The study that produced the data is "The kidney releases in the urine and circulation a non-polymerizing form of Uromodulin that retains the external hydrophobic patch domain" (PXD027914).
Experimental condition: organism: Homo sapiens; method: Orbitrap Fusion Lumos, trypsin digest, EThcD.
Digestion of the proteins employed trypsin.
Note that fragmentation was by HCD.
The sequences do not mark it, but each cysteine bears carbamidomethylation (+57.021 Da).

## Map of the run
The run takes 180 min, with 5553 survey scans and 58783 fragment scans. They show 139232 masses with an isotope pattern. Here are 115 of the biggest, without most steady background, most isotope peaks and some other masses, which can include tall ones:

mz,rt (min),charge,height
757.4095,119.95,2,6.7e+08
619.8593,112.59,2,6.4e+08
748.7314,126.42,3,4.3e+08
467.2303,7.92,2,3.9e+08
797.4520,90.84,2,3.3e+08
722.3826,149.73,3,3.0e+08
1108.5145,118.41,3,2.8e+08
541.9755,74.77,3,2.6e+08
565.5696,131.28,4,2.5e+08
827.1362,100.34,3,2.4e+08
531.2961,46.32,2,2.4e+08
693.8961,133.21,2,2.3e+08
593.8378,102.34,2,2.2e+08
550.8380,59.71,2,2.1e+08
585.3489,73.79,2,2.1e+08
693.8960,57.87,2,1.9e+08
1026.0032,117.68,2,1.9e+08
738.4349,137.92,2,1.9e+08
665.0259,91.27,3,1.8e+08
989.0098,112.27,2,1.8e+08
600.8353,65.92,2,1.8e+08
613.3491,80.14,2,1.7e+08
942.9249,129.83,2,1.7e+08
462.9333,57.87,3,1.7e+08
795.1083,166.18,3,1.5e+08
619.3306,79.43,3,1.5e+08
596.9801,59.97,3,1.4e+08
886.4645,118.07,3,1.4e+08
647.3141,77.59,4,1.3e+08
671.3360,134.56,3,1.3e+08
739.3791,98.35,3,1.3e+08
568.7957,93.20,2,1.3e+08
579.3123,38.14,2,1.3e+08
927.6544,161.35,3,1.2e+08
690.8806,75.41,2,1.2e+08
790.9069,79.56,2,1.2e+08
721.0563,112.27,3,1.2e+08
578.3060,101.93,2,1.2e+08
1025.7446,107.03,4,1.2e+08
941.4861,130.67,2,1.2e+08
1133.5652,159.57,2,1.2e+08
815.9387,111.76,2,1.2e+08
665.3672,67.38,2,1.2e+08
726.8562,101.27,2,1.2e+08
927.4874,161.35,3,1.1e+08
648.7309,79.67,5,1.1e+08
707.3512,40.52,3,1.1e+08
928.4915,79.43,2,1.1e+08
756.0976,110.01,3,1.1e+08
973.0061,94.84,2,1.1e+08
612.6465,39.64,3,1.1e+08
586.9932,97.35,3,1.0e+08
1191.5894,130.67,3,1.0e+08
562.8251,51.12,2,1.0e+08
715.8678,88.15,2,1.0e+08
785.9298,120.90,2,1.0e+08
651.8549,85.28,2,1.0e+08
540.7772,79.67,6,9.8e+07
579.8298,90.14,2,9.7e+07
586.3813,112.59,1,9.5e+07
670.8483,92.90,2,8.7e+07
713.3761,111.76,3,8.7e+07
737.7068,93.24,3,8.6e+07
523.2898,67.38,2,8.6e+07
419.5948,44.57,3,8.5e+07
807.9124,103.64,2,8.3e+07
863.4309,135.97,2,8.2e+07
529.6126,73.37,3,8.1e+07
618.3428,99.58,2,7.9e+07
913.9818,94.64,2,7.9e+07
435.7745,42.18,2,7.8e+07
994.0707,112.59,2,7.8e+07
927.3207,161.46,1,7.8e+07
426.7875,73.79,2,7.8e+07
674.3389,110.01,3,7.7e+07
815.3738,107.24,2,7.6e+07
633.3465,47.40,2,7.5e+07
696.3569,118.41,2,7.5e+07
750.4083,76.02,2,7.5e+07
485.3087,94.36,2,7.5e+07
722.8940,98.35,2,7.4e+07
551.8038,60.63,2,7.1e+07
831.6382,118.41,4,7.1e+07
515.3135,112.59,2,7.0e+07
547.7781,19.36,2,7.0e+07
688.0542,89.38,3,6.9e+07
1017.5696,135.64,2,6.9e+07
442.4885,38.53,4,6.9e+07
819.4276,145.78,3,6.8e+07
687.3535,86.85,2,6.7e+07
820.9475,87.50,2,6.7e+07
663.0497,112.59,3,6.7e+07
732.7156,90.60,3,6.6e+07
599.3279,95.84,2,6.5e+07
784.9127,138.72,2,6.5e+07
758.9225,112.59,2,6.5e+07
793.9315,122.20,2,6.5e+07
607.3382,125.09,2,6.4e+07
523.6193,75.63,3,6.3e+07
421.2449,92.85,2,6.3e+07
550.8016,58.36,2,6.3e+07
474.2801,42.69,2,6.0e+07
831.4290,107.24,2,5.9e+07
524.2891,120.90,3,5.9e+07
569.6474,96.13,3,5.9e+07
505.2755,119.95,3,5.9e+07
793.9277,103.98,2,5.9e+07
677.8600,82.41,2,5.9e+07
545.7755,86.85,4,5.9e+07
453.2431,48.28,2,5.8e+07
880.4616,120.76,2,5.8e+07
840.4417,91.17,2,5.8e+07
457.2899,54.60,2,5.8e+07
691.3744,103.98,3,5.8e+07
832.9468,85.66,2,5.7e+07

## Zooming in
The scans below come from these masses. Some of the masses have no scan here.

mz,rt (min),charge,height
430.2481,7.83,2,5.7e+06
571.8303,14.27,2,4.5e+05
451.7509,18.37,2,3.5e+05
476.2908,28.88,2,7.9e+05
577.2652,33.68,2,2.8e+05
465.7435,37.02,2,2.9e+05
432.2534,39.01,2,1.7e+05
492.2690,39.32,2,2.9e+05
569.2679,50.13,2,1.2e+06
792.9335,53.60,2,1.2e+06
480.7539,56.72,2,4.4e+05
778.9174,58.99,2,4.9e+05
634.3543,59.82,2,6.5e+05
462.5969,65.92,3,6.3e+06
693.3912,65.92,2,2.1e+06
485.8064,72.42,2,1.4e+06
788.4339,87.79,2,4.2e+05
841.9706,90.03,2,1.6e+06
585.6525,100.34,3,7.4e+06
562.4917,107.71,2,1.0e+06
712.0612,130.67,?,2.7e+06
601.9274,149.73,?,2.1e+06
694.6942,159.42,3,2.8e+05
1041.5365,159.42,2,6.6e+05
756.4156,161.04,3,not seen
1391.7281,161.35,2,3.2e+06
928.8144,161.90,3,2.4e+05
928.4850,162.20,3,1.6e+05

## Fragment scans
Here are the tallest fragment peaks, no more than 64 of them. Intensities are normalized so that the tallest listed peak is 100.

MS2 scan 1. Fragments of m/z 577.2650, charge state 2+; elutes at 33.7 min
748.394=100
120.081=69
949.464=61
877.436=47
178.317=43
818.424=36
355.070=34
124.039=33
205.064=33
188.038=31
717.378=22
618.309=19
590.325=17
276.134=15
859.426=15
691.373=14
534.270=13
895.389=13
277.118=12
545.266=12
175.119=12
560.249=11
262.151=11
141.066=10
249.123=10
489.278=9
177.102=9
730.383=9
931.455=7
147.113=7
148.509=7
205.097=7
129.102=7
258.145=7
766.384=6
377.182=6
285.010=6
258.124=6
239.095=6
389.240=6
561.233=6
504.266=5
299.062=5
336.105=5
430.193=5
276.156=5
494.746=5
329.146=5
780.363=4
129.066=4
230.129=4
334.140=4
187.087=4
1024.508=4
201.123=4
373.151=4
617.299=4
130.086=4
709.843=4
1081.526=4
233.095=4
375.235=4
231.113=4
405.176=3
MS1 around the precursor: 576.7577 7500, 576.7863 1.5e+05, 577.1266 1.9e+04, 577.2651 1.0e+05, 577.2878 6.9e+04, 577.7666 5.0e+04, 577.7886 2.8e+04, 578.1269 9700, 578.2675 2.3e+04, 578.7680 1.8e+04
Proposed sequence: GM[Oxidation]MTVNDIEK
Match probability: 99%
Lower-ranked matches: none
Explained peaks: y8 = 949.464, y7 = 818.424, b2 = 205.064, y6 = 717.378, y5 = 618.309, prec-64^2 = 545.266, b2-64 = 141.066, y8-18 = 931.455, y1 = 147.113, y1-18 = 129.102, y2-18 = 258.145, y3 = 389.240, y4 = 504.266, b3 = 336.105, internal TVND = 430.193, y2 = 276.156, internal VND = 329.146, b4-64 = 373.151, y1-17 = 130.086
Apparently also in the isolation window: AGFEGTTNISR/2 at m/z 576.79, with b2 = 129.066, y1 = 175.119, y2 = 262.151, b3 = 276.134, y3 = 375.235, b4 = 405.176, y4 = 489.278, y5 = 590.325, y6 = 691.373, y7 = 748.394, y8 = 877.436, y9 = 1024.508, y10 = 1081.526

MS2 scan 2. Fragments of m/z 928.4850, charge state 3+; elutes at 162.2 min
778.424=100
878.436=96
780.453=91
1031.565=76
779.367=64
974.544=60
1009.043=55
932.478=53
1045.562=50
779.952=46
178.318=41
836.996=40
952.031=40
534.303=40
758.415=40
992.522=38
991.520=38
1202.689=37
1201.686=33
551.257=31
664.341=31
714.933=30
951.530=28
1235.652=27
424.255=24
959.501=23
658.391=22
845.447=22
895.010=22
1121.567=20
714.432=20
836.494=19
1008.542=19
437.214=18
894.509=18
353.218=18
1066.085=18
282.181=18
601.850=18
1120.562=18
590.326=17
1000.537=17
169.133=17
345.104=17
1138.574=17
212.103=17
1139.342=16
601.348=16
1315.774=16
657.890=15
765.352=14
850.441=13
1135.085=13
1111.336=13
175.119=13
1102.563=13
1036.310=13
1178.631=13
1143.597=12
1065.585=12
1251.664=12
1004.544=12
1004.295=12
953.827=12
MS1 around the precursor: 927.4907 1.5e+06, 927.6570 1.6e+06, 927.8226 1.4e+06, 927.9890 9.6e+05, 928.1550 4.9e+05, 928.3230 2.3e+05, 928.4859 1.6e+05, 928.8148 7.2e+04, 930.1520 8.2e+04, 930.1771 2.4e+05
Proposed sequence: AAPLAPNALGEDDLAQGFGPVPFPVYR at M+1
Match probability: 90%
Lower-ranked matches: none
Explained peaks: y6 = 778.424, y9 = 1031.565, y8 = 974.544, y4 = 534.303, y5-17 = 664.341, y11 = 1235.652, b5 = 424.255, b12 isotope = 1121.567, b4 = 353.218, internal APL = 282.181, b12 = 1120.562, y1 = 175.119, y10 = 1178.631

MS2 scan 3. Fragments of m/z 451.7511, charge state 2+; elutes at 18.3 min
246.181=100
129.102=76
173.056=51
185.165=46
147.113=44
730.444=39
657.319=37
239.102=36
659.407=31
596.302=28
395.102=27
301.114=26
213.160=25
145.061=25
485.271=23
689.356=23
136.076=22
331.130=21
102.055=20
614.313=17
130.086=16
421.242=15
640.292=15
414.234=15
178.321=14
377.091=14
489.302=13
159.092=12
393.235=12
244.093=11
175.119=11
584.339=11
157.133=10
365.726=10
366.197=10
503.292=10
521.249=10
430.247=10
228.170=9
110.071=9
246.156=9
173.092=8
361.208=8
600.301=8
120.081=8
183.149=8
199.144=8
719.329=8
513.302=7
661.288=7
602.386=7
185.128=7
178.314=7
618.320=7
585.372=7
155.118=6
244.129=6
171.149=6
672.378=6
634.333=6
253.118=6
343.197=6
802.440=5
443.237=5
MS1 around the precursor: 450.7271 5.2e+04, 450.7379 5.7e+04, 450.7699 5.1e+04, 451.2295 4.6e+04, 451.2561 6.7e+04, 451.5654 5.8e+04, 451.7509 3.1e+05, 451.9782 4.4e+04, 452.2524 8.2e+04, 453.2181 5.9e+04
Proposed sequence: [Carbamyl]-EAGLKDVK
Match probability: 90%
Lower-ranked matches: none
Explained peaks: y2 = 246.181, y1-18 = 129.102, b1 = 173.056, y1 = 147.113, y7 = 730.444, b6 = 657.319, y6 = 659.407, b3 = 301.114, a1 = 145.061, imm E = 102.055, y1-17 = 130.086, b6-17 = 640.292, internal GLKD = 414.234, y4 = 489.302, b2 = 244.093, y7^2 = 365.726, y2-18 = 228.170, y3 = 361.208, y5 = 602.386, internal KD = 244.129, y3-18 = 343.197, prec-17^2 = 443.237

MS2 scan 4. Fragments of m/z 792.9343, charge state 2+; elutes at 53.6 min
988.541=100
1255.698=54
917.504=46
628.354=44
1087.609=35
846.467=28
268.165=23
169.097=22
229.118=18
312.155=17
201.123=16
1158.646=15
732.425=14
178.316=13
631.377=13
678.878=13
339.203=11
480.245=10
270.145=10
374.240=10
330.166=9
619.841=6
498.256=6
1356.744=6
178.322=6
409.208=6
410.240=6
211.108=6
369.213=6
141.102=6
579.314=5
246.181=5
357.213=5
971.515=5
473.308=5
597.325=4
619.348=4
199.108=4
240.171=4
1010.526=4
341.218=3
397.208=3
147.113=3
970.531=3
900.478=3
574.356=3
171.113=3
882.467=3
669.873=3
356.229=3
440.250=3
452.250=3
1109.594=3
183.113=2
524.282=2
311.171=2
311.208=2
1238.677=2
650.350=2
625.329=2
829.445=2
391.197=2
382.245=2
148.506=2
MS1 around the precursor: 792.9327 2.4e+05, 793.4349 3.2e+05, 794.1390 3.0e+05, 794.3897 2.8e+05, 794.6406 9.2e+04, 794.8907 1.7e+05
Proposed sequence: EVTPAVAANTGTVQVK
Match probability: 99%
Lower-ranked matches: none
Explained peaks: y10 = 988.541, y13 = 1255.698, y9 = 917.504, y13^2 = 628.354, y11 = 1087.609, y8 = 846.467, internal PAV = 268.165, internal PA = 169.097, b2 = 229.118, b3-18 = 312.155, a2 = 201.123, y12 = 1158.646, y7 = 732.425, y6 = 631.377, y14^2 = 678.878, internal PAVA = 339.203, b5-18 = 480.245, internal TPA = 270.145, y3 = 374.240, b3 = 330.166, y13-17^2 = 619.841, b5 = 498.256, y14 = 1356.744, b4-18 = 409.208, internal PAVAA = 410.240, b2-18 = 211.108, internal VTPA = 369.213, internal PA-28 = 141.102, b6-18 = 579.314, y2 = 246.181, y3-17 = 357.213, y10-17 = 971.515, y4 = 473.308, b6 = 597.325, y13-18^2 = 619.348, internal TP = 199.108, y1 = 147.113, y10-18 = 970.531, y9-17 = 900.478, y5 = 574.356, internal AV = 171.113, y14-18^2 = 669.873, y3-18 = 356.229, internal PAVAAN = 524.282, y13-17 = 1238.677, b7-18 = 650.350, y8-17 = 829.445

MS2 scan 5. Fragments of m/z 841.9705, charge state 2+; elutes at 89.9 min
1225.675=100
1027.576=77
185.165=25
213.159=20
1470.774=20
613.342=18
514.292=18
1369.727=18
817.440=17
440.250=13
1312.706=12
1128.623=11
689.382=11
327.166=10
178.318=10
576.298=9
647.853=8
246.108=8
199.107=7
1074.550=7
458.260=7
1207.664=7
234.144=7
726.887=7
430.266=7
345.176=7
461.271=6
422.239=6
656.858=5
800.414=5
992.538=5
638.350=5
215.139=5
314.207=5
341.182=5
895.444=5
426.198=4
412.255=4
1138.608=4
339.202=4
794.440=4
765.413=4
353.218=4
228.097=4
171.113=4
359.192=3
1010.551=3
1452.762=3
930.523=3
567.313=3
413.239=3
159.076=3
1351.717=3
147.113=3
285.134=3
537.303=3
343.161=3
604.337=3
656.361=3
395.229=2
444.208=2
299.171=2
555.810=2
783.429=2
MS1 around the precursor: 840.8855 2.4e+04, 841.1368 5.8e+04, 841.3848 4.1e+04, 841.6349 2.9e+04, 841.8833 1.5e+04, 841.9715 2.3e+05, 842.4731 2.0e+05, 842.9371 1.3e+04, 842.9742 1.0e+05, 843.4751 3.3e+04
Proposed sequence: VLTGSPTPIQLDNLSK
Match probability: 99%
Lower-ranked matches: none
Explained peaks: y11 = 1225.675, y9 = 1027.576, a2 = 185.165, b2 = 213.159, y14 = 1470.774, y11^2 = 613.342, y9^2 = 514.292, y13 = 1369.727, y7 = 817.440, b5-18 = 440.250, y12 = 1312.706, y10 = 1128.623, y6 = 689.382, y5 = 576.298, y12-18^2 = 647.853, internal TGS = 246.108, internal PT = 199.107, b5 = 458.260, y11-18 = 1207.664, y2 = 234.144, y14-18^2 = 726.887, a5 = 430.266, y4 = 461.271, y12^2 = 656.858, y7-17 = 800.414, b7-18 = 638.350, internal LT = 215.139, b3 = 314.207, internal PIQ = 339.202, b4-18 = 353.218, internal TGS-18 = 228.097, internal PT-28 = 171.113, internal LTGS = 359.192, y9-17 = 1010.551, y14-18 = 1452.762, y8 = 930.523, internal PIQLD = 567.313, internal TG = 159.076, y13-18 = 1351.717, y1 = 147.113, b6-18 = 537.303, internal LDN = 343.161, y11-18^2 = 604.337, b7 = 656.361, y10-18^2 = 555.810, y15-18^2 = 783.429

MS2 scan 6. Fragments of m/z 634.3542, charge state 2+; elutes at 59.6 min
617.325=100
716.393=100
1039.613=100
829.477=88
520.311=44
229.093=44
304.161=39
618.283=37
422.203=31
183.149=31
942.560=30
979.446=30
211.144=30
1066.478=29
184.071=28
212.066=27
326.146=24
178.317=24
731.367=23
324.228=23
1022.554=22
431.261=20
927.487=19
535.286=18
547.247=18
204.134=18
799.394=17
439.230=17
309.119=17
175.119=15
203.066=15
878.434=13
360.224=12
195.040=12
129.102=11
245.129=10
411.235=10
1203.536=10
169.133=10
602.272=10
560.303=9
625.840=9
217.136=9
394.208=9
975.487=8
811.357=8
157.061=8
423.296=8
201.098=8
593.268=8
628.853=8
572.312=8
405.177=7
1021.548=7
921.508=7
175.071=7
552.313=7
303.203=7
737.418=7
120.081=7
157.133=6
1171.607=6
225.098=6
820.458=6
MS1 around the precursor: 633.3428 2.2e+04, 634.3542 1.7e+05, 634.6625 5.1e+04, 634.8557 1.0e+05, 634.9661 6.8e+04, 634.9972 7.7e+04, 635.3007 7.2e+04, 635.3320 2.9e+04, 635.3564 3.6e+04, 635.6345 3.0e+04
Proposed sequence: NNPLLVGEAGVGK
Match probability: 98%
Lower-ranked matches: none
Explained peaks: y7 = 617.325, y8 = 716.393, y11 = 1039.613, y9 = 829.477, y11^2 = 520.311, b2 = 229.093, b4-17 = 422.203, internal PL-28 = 183.149, y10 = 942.560, internal PL = 211.144, b2-17 = 212.066, b3 = 326.146, internal PLL = 324.228, y5 = 431.261, b5-17 = 535.286, y2 = 204.134, b4 = 439.230, b3-17 = 309.119, y4 = 360.224, y1-18 = 129.102, a4 = 411.235, y6 = 560.303, prec-17^2 = 625.840, internal PLLV = 423.296, a2 = 201.098, b5 = 552.313, y3 = 303.203

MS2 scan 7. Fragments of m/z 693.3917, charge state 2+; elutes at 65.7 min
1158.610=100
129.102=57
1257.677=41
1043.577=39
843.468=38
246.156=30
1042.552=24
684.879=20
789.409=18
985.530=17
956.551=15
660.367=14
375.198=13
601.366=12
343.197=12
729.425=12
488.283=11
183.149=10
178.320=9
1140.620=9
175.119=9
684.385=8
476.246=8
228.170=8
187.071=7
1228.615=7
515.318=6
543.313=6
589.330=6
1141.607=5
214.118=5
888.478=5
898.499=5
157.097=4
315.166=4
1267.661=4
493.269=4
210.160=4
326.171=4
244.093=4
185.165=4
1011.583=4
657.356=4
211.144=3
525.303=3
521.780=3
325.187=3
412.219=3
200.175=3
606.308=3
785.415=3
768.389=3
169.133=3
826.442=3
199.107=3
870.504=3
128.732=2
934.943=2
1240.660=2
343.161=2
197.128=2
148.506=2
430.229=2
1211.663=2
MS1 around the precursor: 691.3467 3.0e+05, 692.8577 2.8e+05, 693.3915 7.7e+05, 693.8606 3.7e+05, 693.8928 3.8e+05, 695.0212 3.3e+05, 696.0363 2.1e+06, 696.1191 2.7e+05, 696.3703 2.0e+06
Proposed sequence: KVDSLNQLLEAR
Match probability: 99%
Lower-ranked matches: none
Explained peaks: y10 = 1158.610, y11 = 1257.677, y9 = 1043.577, y7 = 843.468, y2 = 246.156, prec-17^2 = 684.879, y8 = 956.551, y3 = 375.198, y5 = 601.366, b3 = 343.197, y6 = 729.425, y4 = 488.283, b10 = 1140.620, y1 = 175.119, prec-18^2 = 684.385, b2 = 228.170, a5 = 515.318, b5 = 543.313, b8 = 898.499, internal SLN = 315.166, b2-18 = 210.160, b3-17 = 326.171, b9 = 1011.583, b6 = 657.356, b2-17 = 211.144, b5-18 = 525.303, b3-18 = 325.187, b4-18 = 412.219, a2 = 200.175, b7 = 785.415, b7-17 = 768.389, y7-17 = 826.442, a8 = 870.504, y11-17 = 1240.660, b4 = 430.229, b11 = 1211.663

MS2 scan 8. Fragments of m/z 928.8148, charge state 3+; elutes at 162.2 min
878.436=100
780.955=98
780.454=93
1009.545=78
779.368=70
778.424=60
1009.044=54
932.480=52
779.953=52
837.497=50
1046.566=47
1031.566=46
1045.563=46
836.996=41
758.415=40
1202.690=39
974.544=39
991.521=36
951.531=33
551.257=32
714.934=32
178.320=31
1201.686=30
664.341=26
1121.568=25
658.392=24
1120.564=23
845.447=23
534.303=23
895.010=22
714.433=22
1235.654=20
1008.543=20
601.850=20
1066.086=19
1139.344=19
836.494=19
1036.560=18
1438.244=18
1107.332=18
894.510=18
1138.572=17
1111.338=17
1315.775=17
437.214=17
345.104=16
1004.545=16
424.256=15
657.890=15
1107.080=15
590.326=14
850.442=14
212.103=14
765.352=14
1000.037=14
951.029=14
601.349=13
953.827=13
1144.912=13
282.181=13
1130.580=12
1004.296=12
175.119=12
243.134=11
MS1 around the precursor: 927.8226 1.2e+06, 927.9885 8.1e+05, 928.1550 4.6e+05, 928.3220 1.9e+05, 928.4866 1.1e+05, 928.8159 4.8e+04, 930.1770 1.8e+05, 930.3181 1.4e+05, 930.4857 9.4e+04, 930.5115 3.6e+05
Proposed sequence: AAPLAPNALGEDDLAQGFGPVPFPVYR at M+2
Match probability: 90%
Lower-ranked matches: none
Explained peaks: y6 = 778.424, y9 = 1031.566, y8 = 974.544, y5-17 = 664.341, b12 isotope = 1121.568, b12 = 1120.564, y4 = 534.303, y11 = 1235.654, b5 = 424.256, y1 = 175.119

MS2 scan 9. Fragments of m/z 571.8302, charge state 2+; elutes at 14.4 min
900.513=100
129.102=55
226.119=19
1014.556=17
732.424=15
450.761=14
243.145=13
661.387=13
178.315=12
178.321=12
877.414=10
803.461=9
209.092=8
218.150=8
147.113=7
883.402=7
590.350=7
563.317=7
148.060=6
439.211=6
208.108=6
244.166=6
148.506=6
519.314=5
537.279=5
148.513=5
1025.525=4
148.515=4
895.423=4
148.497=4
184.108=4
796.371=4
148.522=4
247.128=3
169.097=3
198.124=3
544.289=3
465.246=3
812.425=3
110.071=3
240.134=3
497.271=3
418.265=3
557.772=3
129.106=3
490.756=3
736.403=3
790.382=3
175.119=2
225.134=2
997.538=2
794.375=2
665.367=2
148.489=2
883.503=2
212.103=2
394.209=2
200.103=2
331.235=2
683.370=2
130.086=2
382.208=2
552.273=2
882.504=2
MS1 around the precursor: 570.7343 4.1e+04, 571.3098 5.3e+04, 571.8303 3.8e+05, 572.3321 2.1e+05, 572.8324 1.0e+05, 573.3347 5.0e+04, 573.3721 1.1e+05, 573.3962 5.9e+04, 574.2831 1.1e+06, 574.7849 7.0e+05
Proposed sequence: KNPAAAATSLAK
Match probability: 99%
Lower-ranked matches: none
Explained peaks: y10 = 900.513, y1-18 = 129.102, b2-17 = 226.119, y11 = 1014.556, y8 = 732.424, y10^2 = 450.761, b2 = 243.145, y7 = 661.387, y9 = 803.461, y2 = 218.150, y1 = 147.113, y6 = 590.350, prec-17^2 = 563.317, y5 = 519.314, internal NP-28 = 184.108, internal PA = 169.097, b5-17 = 465.246, b9 = 812.425, internal PAA = 240.134, y4 = 418.265, b2-18 = 225.134, y11-17 = 997.538, y10-18 isotope = 883.503, internal NP = 212.103, b4-17 = 394.209, y3 = 331.235, y1-17 = 130.086, internal PAAAA = 382.208, y10-18 = 882.504

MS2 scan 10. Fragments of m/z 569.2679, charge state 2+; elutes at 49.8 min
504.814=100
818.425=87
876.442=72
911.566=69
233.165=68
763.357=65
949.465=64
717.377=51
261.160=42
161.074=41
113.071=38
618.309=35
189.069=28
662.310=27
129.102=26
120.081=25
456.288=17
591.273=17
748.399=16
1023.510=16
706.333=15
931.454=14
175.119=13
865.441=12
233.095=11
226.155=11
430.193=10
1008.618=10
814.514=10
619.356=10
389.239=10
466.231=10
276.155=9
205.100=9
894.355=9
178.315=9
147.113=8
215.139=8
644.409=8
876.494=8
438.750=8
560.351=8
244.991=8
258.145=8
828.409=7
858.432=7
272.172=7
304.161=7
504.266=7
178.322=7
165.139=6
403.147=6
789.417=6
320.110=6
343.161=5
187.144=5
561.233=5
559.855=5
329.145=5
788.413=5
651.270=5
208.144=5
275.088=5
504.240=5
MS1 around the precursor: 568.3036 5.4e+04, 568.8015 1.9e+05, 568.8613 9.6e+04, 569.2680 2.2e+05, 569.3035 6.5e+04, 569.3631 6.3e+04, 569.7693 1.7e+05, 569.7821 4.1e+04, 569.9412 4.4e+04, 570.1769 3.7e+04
Relative to scan 1, the neutral mass is about 15.99 Da lighter. The peaks in common include that scan's y1, y2, y3, y4, y5, y6, y7 and y8. Moved by the same mass: that scan's b2 to 189.069, b3 to 320.110.
Proposed sequence: GMMTVNDIEK
Match probability: 99%
Lower-ranked matches: none
Explained peaks: y7 = 818.425, y8 = 949.465, y6 = 717.377, a2 = 161.074, y5 = 618.309, b2 = 189.069, y1-18 = 129.102, y8-18 = 931.454, internal TVND = 430.193, y3 = 389.239, y8-18^2 = 466.231, y2 = 276.155, y1 = 147.113, y2-18 = 258.145, y4 = 504.266, b4-18 = 403.147, b3 = 320.110, internal NDI = 343.161, internal VND = 329.145
Apparently also in the isolation window: IFLTASAEER/2 at m/z 568.80, with y1 = 175.119, b2 = 261.160, y2 = 304.161, y4 = 504.240, y5 = 591.273, y6 = 662.310, y7 = 763.357, y8 = 876.442, y9 = 1023.510

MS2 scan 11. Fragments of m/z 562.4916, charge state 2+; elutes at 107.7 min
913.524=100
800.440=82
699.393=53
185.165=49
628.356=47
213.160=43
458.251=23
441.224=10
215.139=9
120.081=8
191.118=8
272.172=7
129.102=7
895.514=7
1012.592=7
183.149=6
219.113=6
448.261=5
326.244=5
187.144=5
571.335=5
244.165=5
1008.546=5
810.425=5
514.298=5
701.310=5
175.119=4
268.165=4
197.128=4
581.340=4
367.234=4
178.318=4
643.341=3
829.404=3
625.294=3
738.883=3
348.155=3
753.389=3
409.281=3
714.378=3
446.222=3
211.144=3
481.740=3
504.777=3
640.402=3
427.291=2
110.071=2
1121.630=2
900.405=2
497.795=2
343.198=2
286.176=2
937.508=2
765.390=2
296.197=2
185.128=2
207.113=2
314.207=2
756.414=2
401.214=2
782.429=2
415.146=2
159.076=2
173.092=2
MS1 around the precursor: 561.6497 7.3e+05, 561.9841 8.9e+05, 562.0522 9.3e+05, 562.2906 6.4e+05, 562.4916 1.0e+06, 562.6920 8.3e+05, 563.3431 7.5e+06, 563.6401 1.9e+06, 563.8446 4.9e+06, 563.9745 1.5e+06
Proposed sequence: unassigned
Some peaks fit a peptide that may have been co-isolated: LVLTAGLPWR/2 at m/z 563.34, with y1 = 175.119, b2 = 213.160, b3 = 326.244, b4 = 427.291, y3 = 458.251, y4 = 571.335, y5 = 628.356, y6 = 699.393, y7 = 800.440, y8 = 913.524, y9 = 1012.592

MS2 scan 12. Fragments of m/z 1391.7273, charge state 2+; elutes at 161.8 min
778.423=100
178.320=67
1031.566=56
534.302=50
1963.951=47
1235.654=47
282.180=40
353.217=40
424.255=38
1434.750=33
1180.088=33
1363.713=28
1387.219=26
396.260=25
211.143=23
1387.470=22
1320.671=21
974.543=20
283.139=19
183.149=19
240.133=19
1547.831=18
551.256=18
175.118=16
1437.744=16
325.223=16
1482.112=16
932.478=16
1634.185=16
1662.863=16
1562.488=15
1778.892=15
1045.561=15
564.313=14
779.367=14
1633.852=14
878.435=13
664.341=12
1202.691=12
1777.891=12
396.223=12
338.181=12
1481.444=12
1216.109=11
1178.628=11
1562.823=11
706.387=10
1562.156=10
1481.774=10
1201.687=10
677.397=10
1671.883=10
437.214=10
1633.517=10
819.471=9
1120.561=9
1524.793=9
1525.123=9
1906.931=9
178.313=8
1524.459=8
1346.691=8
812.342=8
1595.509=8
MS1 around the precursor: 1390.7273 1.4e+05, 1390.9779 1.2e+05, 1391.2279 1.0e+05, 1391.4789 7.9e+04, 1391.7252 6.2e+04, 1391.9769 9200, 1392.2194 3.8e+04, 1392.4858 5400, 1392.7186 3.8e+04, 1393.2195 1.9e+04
Proposed sequence: AAPLAPNALGEDDLAQGFGPVPFPVYR
Match probability: 90%
Lower-ranked matches: none
Explained peaks: y6 = 778.423, y9 = 1031.566, y4 = 534.302, y18 = 1963.951, y11 = 1235.654, internal APL = 282.180, b4 = 353.217, b5 = 424.255, y13 = 1434.750, y22^2 = 1180.088, y12 = 1363.713, a5 = 396.260, internal PL = 211.143, y25^2 = 1320.671, y8 = 974.543, internal APN = 283.139, internal PL-28 = 183.149, b3 = 240.133, y14 = 1547.831, y1 = 175.118, a4 = 325.223, y15 = 1662.863, y16 isotope = 1778.892, internal PLAPNA = 564.313, y5-17 = 664.341, y16 = 1777.891, internal LAPN = 396.223, y2 = 338.181, y10 = 1178.628, b8 = 706.387, b9 = 819.471, b12 = 1120.561, y17 = 1906.931, y12-17 = 1346.691

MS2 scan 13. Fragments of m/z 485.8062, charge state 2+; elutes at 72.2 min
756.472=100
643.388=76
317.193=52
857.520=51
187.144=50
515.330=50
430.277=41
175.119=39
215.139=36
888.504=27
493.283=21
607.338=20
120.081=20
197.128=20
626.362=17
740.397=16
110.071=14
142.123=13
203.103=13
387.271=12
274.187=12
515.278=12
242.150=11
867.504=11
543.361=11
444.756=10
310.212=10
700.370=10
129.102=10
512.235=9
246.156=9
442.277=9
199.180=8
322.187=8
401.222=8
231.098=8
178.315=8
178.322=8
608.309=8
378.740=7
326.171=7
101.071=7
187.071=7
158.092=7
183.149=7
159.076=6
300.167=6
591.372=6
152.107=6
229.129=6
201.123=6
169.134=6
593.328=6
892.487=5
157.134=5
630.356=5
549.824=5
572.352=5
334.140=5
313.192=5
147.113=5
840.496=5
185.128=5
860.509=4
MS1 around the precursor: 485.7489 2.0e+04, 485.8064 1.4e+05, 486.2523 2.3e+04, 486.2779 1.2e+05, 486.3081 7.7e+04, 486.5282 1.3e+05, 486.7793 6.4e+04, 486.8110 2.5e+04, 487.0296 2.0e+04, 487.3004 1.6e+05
Proposed sequence: LTLQQLVR
Match probability: 99%
Lower-ranked matches: none
Explained peaks: y6 = 756.472, y5 = 643.388, y7 = 857.520, a2 = 187.144, y4 = 515.330, y1 = 175.119, b2 = 215.139, b2-18 = 197.128, y5-17 = 626.362, y3 = 387.271, y2 = 274.187, internal LQ = 242.150, b3-18 = 310.212, y6^2 = 378.740, imm Q = 101.071, y1-17 = 158.092, y7-17 = 840.496
Apparently also in the isolation window: LAHLRPAEPIDADLIAAR/4 at m/z 486.28, with b2 = 185.128, y2 = 246.156, y3 = 317.193, b3 = 322.187, y4 = 430.277, y5 = 543.361, b5 = 591.372, b8 = 888.504

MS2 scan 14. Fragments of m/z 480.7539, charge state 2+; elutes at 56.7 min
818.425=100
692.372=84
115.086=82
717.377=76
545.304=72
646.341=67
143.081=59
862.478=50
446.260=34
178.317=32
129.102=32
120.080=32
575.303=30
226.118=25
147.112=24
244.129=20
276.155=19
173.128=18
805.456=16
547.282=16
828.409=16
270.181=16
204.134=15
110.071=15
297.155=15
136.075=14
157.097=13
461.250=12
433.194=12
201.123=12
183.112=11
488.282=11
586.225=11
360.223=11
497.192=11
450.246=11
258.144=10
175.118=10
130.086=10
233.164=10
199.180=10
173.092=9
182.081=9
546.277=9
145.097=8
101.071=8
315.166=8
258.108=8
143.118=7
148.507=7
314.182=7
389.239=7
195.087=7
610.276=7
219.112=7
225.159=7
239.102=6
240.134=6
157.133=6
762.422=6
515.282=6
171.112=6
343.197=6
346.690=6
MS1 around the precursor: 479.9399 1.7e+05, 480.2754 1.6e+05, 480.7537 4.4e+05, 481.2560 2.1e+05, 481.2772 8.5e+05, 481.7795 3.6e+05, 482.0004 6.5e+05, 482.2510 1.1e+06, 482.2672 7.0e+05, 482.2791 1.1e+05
Proposed sequence: [Carbamyl]-VTAAEGLEK
Match probability: 85%
Lower-ranked matches: something unlisted, 15%
Explained peaks: y8 = 818.425, a1 = 115.086, y7 = 717.377, y6 = 646.341, b1 = 143.081, y4 = 446.260, y1-18 = 129.102, y5 = 575.303, b2-18 = 226.118, y1 = 147.112, b2 = 244.129, y2 = 276.155, b3-18 = 297.155, y2-18 = 258.144, y1-17 = 130.086, internal TA = 173.092, internal TA-28 = 145.097, b3 = 315.166, internal AEG = 258.108, internal GL-28 = 143.118, y3 = 389.239, internal GL = 171.112

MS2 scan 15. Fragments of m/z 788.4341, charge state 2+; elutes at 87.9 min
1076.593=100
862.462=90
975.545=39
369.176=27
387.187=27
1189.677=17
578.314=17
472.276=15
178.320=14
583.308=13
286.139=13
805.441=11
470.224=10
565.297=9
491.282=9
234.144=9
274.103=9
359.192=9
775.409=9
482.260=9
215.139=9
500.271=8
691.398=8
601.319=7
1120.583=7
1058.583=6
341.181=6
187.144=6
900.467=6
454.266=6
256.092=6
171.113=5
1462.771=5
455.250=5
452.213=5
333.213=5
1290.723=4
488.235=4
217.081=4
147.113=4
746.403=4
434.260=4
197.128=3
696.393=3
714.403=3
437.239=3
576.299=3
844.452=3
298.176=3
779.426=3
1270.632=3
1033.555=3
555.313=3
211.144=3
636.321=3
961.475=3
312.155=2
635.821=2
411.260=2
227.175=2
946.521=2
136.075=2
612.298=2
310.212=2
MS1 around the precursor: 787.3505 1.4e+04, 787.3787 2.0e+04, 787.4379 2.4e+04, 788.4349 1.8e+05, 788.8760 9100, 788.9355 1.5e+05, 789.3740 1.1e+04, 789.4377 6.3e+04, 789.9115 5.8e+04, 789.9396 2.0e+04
Proposed sequence: IGDTITIGNLSGTVSK
Match probability: 99%
Lower-ranked matches: none
Explained peaks: y11 = 1076.593, y9 = 862.462, y10 = 975.545, b4-18 = 369.176, b4 = 387.187, y12 = 1189.677, y6 = 578.314, a5 = 472.276, b6-18 = 583.308, b3 = 286.139, y8 = 805.441, y5 = 491.282, y2 = 234.144, internal GDT = 274.103, a4 = 359.192, b5-18 = 482.260, internal TI = 215.139, b5 = 500.271, y7 = 691.398, b6 = 601.319, y11-18 = 1058.583, internal TI-28 = 187.144, internal GDT-18 = 256.092, b2 = 171.113, y15 = 1462.771, y3 = 333.213, y13 = 1290.723, internal DT = 217.081, y1 = 147.113, y4 = 434.260, internal TI-18 = 197.128, b7-18 = 696.393, b7 = 714.403, y9-18 = 844.452, prec-18^2 = 779.426

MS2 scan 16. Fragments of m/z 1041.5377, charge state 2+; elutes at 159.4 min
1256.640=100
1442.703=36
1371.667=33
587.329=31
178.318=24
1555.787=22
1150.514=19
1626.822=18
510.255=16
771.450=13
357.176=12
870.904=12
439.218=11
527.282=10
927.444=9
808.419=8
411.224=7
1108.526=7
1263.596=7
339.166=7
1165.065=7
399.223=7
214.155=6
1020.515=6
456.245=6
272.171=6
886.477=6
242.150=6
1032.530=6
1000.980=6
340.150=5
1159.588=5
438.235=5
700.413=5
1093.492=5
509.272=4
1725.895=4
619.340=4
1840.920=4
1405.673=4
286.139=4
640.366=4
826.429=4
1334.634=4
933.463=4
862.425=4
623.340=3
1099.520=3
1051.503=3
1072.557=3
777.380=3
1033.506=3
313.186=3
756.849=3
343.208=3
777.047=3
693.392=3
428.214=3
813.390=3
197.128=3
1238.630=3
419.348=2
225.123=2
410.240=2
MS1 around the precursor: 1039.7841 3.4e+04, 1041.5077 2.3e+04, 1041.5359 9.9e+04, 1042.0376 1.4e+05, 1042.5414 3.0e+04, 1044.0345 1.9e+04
Proposed sequence: QLDVALADPSWDALPFAPR
Match probability: 99%
Lower-ranked matches: none
Explained peaks: y11 = 1256.640, y13 = 1442.703, y12 = 1371.667, y5 = 587.329, y14 = 1555.787, y15 = 1626.822, b5-17 = 510.255, y7 = 771.450, b3 = 357.176, b4-17 = 439.218, b5 = 527.282, b8-18 = 808.419, b3-18 = 339.166, internal LDVA = 399.223, a2 = 214.155, b4 = 456.245, y2 = 272.171, y8 = 886.477, b2 = 242.150, prec-18^2 = 1032.530, b3-17 = 340.150, y10 = 1159.588, b4-18 = 438.235, y6 = 700.413, b5-18 = 509.272, y16 = 1725.895, y17 = 1840.920, internal DVA = 286.139, b6 = 640.366, b8 = 826.429, b6-17 = 623.340, y9 = 1072.557, y3 = 343.208, b7-18 = 693.392, y11-18 = 1238.630, b2-17 = 225.123

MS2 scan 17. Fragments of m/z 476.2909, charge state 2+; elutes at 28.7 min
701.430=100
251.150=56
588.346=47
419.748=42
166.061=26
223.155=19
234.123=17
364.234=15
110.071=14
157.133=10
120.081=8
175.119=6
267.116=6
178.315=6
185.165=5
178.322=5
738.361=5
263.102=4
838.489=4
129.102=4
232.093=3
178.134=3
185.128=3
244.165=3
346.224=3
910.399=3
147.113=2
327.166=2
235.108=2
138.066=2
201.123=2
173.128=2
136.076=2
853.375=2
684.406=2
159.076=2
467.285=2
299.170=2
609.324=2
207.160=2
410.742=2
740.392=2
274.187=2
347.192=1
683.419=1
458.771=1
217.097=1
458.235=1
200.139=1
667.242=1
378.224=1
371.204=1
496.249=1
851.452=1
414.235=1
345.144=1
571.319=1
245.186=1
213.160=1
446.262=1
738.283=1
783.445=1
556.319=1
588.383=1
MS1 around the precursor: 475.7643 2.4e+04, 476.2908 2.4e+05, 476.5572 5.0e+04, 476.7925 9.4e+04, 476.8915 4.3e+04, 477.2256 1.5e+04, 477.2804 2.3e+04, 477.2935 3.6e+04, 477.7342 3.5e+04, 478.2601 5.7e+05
Proposed sequence: IHLLSNVR
Match probability: 80%
Lower-ranked matches: something unlisted, 20%
Explained peaks: y6 = 701.430, b2 = 251.150, y5 = 588.346, y7^2 = 419.748, a2 = 223.155, b3 = 364.234, imm H = 110.071, y1 = 175.119, y7 = 838.489, b3-18 = 346.224, internal LS = 201.123, internal LS-28 = 173.128, y6-17 = 684.406, prec-18^2 = 467.285, y7-18^2 = 410.742, y2 = 274.187, y6-18 = 683.419, y4-17 = 458.235, y3-17 = 371.204, internal LSNV = 414.235, y5-17 = 571.319

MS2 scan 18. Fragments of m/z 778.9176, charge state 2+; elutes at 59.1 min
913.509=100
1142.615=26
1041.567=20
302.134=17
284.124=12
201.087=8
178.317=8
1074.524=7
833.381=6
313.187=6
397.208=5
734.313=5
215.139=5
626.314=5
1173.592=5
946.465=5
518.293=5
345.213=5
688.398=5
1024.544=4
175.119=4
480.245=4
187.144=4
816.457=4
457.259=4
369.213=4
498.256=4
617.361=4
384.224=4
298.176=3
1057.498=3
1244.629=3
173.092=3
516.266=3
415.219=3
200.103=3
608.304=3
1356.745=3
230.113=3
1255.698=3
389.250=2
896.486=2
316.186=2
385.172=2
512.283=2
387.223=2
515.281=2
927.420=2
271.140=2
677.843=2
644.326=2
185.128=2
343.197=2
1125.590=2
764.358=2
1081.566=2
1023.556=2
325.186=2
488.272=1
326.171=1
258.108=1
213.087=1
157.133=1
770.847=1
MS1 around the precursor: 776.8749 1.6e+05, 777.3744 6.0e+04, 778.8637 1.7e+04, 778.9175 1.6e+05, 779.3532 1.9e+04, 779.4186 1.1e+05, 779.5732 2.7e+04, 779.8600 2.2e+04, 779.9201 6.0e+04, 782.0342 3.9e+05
Proposed sequence: IAQAVQLVCNDPTK
Match probability: 90%
Lower-ranked matches: none
Explained peaks: y9 = 1074.524, y7 = 833.381, b3 = 313.187, y6 = 734.313, y10 = 1173.592, y8 = 946.465, y3 = 345.213, b4 = 384.224, y9-17 = 1057.498, y11 = 1244.629, y12-18^2 = 677.843, b2 = 185.128, a2 = 157.133

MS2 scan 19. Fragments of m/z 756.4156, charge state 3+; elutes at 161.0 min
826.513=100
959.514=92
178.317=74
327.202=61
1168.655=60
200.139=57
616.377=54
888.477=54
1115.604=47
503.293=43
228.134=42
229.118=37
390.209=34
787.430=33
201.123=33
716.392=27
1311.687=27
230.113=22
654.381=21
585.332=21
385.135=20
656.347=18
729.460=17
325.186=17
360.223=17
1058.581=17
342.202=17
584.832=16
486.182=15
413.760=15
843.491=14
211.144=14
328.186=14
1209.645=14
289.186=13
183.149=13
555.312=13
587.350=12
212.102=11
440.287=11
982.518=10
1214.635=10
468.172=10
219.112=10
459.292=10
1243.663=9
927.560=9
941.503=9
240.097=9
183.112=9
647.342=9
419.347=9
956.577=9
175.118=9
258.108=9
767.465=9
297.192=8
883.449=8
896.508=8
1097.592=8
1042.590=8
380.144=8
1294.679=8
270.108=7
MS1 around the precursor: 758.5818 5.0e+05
Proposed sequence: NLVLDVLEQQGVATAEQVAAAK
Match probability: 90%
Lower-ranked matches: none
Explained peaks: y10 = 959.514, b3 = 327.202, a2 = 200.139, y9 = 888.477, y12 = 1115.604, b2 = 228.134, internal LD = 229.118, y8 = 787.430, y2-17 = 201.123, y7 = 716.392, internal EQ-28 = 230.113, b6 = 654.381, y4 = 360.223, y11 = 1058.581, internal VLE = 342.202, internal VLD = 328.186, b11 = 1209.645, y3 = 289.186, b5 = 555.312, y6 = 587.350, b4 = 440.287, y5 = 459.292, y13 = 1243.663, y10-18 = 941.503, internal EQ-18 = 240.097, internal EQ = 258.108, b7 = 767.465, b8 = 896.508, y12-18 = 1097.592

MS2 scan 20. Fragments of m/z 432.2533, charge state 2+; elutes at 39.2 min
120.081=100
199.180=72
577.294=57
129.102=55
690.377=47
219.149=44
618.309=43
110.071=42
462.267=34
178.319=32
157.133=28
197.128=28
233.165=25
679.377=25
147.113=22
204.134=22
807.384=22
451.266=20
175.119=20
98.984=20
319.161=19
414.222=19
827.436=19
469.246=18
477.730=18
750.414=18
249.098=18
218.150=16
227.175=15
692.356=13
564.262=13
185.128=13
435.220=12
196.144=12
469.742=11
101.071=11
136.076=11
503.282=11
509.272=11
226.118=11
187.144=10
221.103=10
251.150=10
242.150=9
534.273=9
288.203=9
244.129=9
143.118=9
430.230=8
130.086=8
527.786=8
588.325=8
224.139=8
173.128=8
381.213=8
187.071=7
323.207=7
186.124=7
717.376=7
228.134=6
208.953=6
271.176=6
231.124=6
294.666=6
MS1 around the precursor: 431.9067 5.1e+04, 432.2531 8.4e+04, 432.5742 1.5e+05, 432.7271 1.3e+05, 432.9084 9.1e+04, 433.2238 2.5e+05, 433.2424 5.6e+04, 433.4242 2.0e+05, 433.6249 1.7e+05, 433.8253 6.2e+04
Proposed sequence: LAGLGAYAK
Match probability: 99%
Lower-ranked matches: none
Explained peaks: y1-18 = 129.102, a2 = 157.133, y7 = 679.377, y1 = 147.113, y8 = 750.414, y2 = 218.150, b2 = 185.128, y4-17 = 435.220, imm Y = 136.076, y5 = 509.272, b3 = 242.150, y1-17 = 130.086, b3-18 = 224.139, y3 = 381.213

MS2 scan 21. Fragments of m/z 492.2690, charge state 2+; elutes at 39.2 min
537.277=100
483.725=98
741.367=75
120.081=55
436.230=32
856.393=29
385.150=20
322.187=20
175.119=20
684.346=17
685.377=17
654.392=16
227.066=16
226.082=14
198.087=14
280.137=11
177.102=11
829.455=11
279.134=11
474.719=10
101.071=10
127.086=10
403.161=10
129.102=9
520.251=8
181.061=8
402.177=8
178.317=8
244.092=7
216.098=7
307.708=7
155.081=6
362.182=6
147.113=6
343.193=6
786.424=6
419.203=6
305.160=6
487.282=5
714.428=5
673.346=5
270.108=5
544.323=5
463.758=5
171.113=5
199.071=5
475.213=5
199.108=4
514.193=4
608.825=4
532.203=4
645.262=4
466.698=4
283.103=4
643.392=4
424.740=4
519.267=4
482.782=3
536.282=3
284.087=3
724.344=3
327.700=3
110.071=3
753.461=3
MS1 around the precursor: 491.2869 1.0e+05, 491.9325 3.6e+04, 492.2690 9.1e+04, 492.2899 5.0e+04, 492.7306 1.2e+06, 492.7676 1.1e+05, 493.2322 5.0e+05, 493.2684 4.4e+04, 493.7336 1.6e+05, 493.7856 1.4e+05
Proposed sequence: GPDAVHLFK
Match probability: 99%
Lower-ranked matches: none
Explained peaks: imm F = 120.081, b6-18^2 = 280.137, y7 = 829.455, a2 = 127.086, y1-18 = 129.102, b2 = 155.081, y1 = 147.113, y6 = 714.428, b3 = 270.108, y4 = 544.323, y8^2 = 463.758, y5 = 643.392, imm H = 110.071
Apparently also in the isolation window: QDGFTNFR/2 at m/z 492.73, with y1 = 175.119, b2 = 244.092, y2 = 322.187, y3 = 436.230, y4 = 537.277, y5 = 684.346, y6 = 741.367, y7 = 856.393

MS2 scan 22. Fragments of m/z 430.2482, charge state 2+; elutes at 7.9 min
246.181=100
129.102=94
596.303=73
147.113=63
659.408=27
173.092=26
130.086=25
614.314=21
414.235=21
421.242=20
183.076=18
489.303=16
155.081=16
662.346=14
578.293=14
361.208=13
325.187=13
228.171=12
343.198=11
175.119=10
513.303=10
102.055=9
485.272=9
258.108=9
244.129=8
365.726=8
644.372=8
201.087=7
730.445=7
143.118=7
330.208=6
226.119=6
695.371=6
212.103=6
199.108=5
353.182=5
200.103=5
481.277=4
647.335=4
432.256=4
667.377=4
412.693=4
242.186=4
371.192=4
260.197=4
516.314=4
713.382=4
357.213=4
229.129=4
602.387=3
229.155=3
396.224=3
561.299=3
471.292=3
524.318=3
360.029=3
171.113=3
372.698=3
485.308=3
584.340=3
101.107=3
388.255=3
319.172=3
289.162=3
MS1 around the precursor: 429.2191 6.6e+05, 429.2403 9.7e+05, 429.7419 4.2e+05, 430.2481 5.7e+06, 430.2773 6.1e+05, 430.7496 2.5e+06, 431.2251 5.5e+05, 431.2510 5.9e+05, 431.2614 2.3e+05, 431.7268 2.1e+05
Relative to scan 3, this peptide measures about 43.01 Da lighter. The peaks in common include scan 3's y1, y2, y3, y4, y5, y6, y7 and y7^2. Shifted by that mass: that scan's b2 to 201.087, b3 to 258.108, b6 to 614.314.
Proposed sequence: EAGLKDVK
Match probability: 99%
Lower-ranked matches: none
Explained peaks: y2 = 246.181, y1-18 = 129.102, b6-18 = 596.303, y1 = 147.113, y6 = 659.408, a2 = 173.092, y1-17 = 130.086, b6 = 614.314, internal GLKD = 414.235, prec-18^2 = 421.242, b2-18 = 183.076, y4 = 489.303, y3 = 361.208, y2-18 = 228.171, y3-18 = 343.198, a1 = 102.055, b3 = 258.108, internal KD = 244.129, y7^2 = 365.726, b2 = 201.087, y7 = 730.445, internal GL-28 = 143.118, y6^2 = 330.208, b7-18 = 695.371, b4-18 = 353.182, b5-18 = 481.277, internal LK = 242.186, b4 = 371.192, b7 = 713.382, y7-17^2 = 357.213, y5 = 602.387, y2-17 = 229.155, y4-18 = 471.292, internal GL = 171.113, imm K = 101.107

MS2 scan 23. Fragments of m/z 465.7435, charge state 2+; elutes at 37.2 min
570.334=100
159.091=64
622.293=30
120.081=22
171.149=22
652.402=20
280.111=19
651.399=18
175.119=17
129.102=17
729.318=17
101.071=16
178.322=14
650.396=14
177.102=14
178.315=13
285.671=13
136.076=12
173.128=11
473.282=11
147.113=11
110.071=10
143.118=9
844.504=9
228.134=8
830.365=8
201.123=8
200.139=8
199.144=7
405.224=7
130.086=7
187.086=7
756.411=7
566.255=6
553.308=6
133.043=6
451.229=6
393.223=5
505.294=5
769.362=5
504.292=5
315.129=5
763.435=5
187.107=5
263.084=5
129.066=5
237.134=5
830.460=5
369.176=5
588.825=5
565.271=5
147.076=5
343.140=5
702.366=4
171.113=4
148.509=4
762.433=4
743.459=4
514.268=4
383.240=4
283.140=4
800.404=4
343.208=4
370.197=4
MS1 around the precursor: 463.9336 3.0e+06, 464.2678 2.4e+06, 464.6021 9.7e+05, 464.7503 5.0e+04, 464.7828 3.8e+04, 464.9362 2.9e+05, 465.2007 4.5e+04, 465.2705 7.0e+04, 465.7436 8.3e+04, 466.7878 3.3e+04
Proposed sequence: SSWPGQIR
Match probability: 80%
Lower-ranked matches: something unlisted, 20%
Explained peaks: y5 = 570.334, imm W = 159.091, y1 = 175.119, imm Q = 101.071, y5^2 = 285.671, y4 = 473.282, y6 = 756.411, y5-17 = 553.308, a2 = 147.076, b3-18 = 343.140, internal PGQ = 283.140, y6-17^2 = 370.197

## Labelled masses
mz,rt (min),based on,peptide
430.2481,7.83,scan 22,EAGLKDVK
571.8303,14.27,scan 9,KNPAAAATSLAK
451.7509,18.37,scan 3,[Carbamyl]-EAGLKDVK
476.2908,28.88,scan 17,IHLLSNVR (uncertain)
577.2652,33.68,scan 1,GM[Oxidation]MTVNDIEK
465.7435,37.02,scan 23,SSWPGQIR (uncertain)
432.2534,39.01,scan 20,LAGLGAYAK
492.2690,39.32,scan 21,GPDAVHLFK
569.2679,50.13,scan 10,GMMTVNDIEK
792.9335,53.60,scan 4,EVTPAVAANTGTVQVK
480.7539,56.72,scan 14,[Carbamyl]-VTAAEGLEK
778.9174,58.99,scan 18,IAQAVQLVCNDPTK
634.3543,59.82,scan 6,NNPLLVGEAGVGK
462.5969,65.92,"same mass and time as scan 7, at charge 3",KVDSLNQLLEAR
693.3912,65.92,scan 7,KVDSLNQLLEAR
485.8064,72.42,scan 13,LTLQQLVR
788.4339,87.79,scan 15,IGDTITIGNLSGTVSK
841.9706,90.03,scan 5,VLTGSPTPIQLDNLSK
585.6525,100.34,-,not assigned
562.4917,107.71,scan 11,not assigned
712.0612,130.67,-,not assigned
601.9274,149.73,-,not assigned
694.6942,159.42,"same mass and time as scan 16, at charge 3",QLDVALADPSWDALPFAPR
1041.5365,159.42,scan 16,QLDVALADPSWDALPFAPR
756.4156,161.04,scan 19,NLVLDVLEQQGVATAEQVAAAK
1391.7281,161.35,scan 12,AAPLAPNALGEDDLAQGFGPVPFPVYR
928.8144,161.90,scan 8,AAPLAPNALGEDDLAQGFGPVPFPVYR at M+2
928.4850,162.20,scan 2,AAPLAPNALGEDDLAQGFGPVPFPVYR at M+1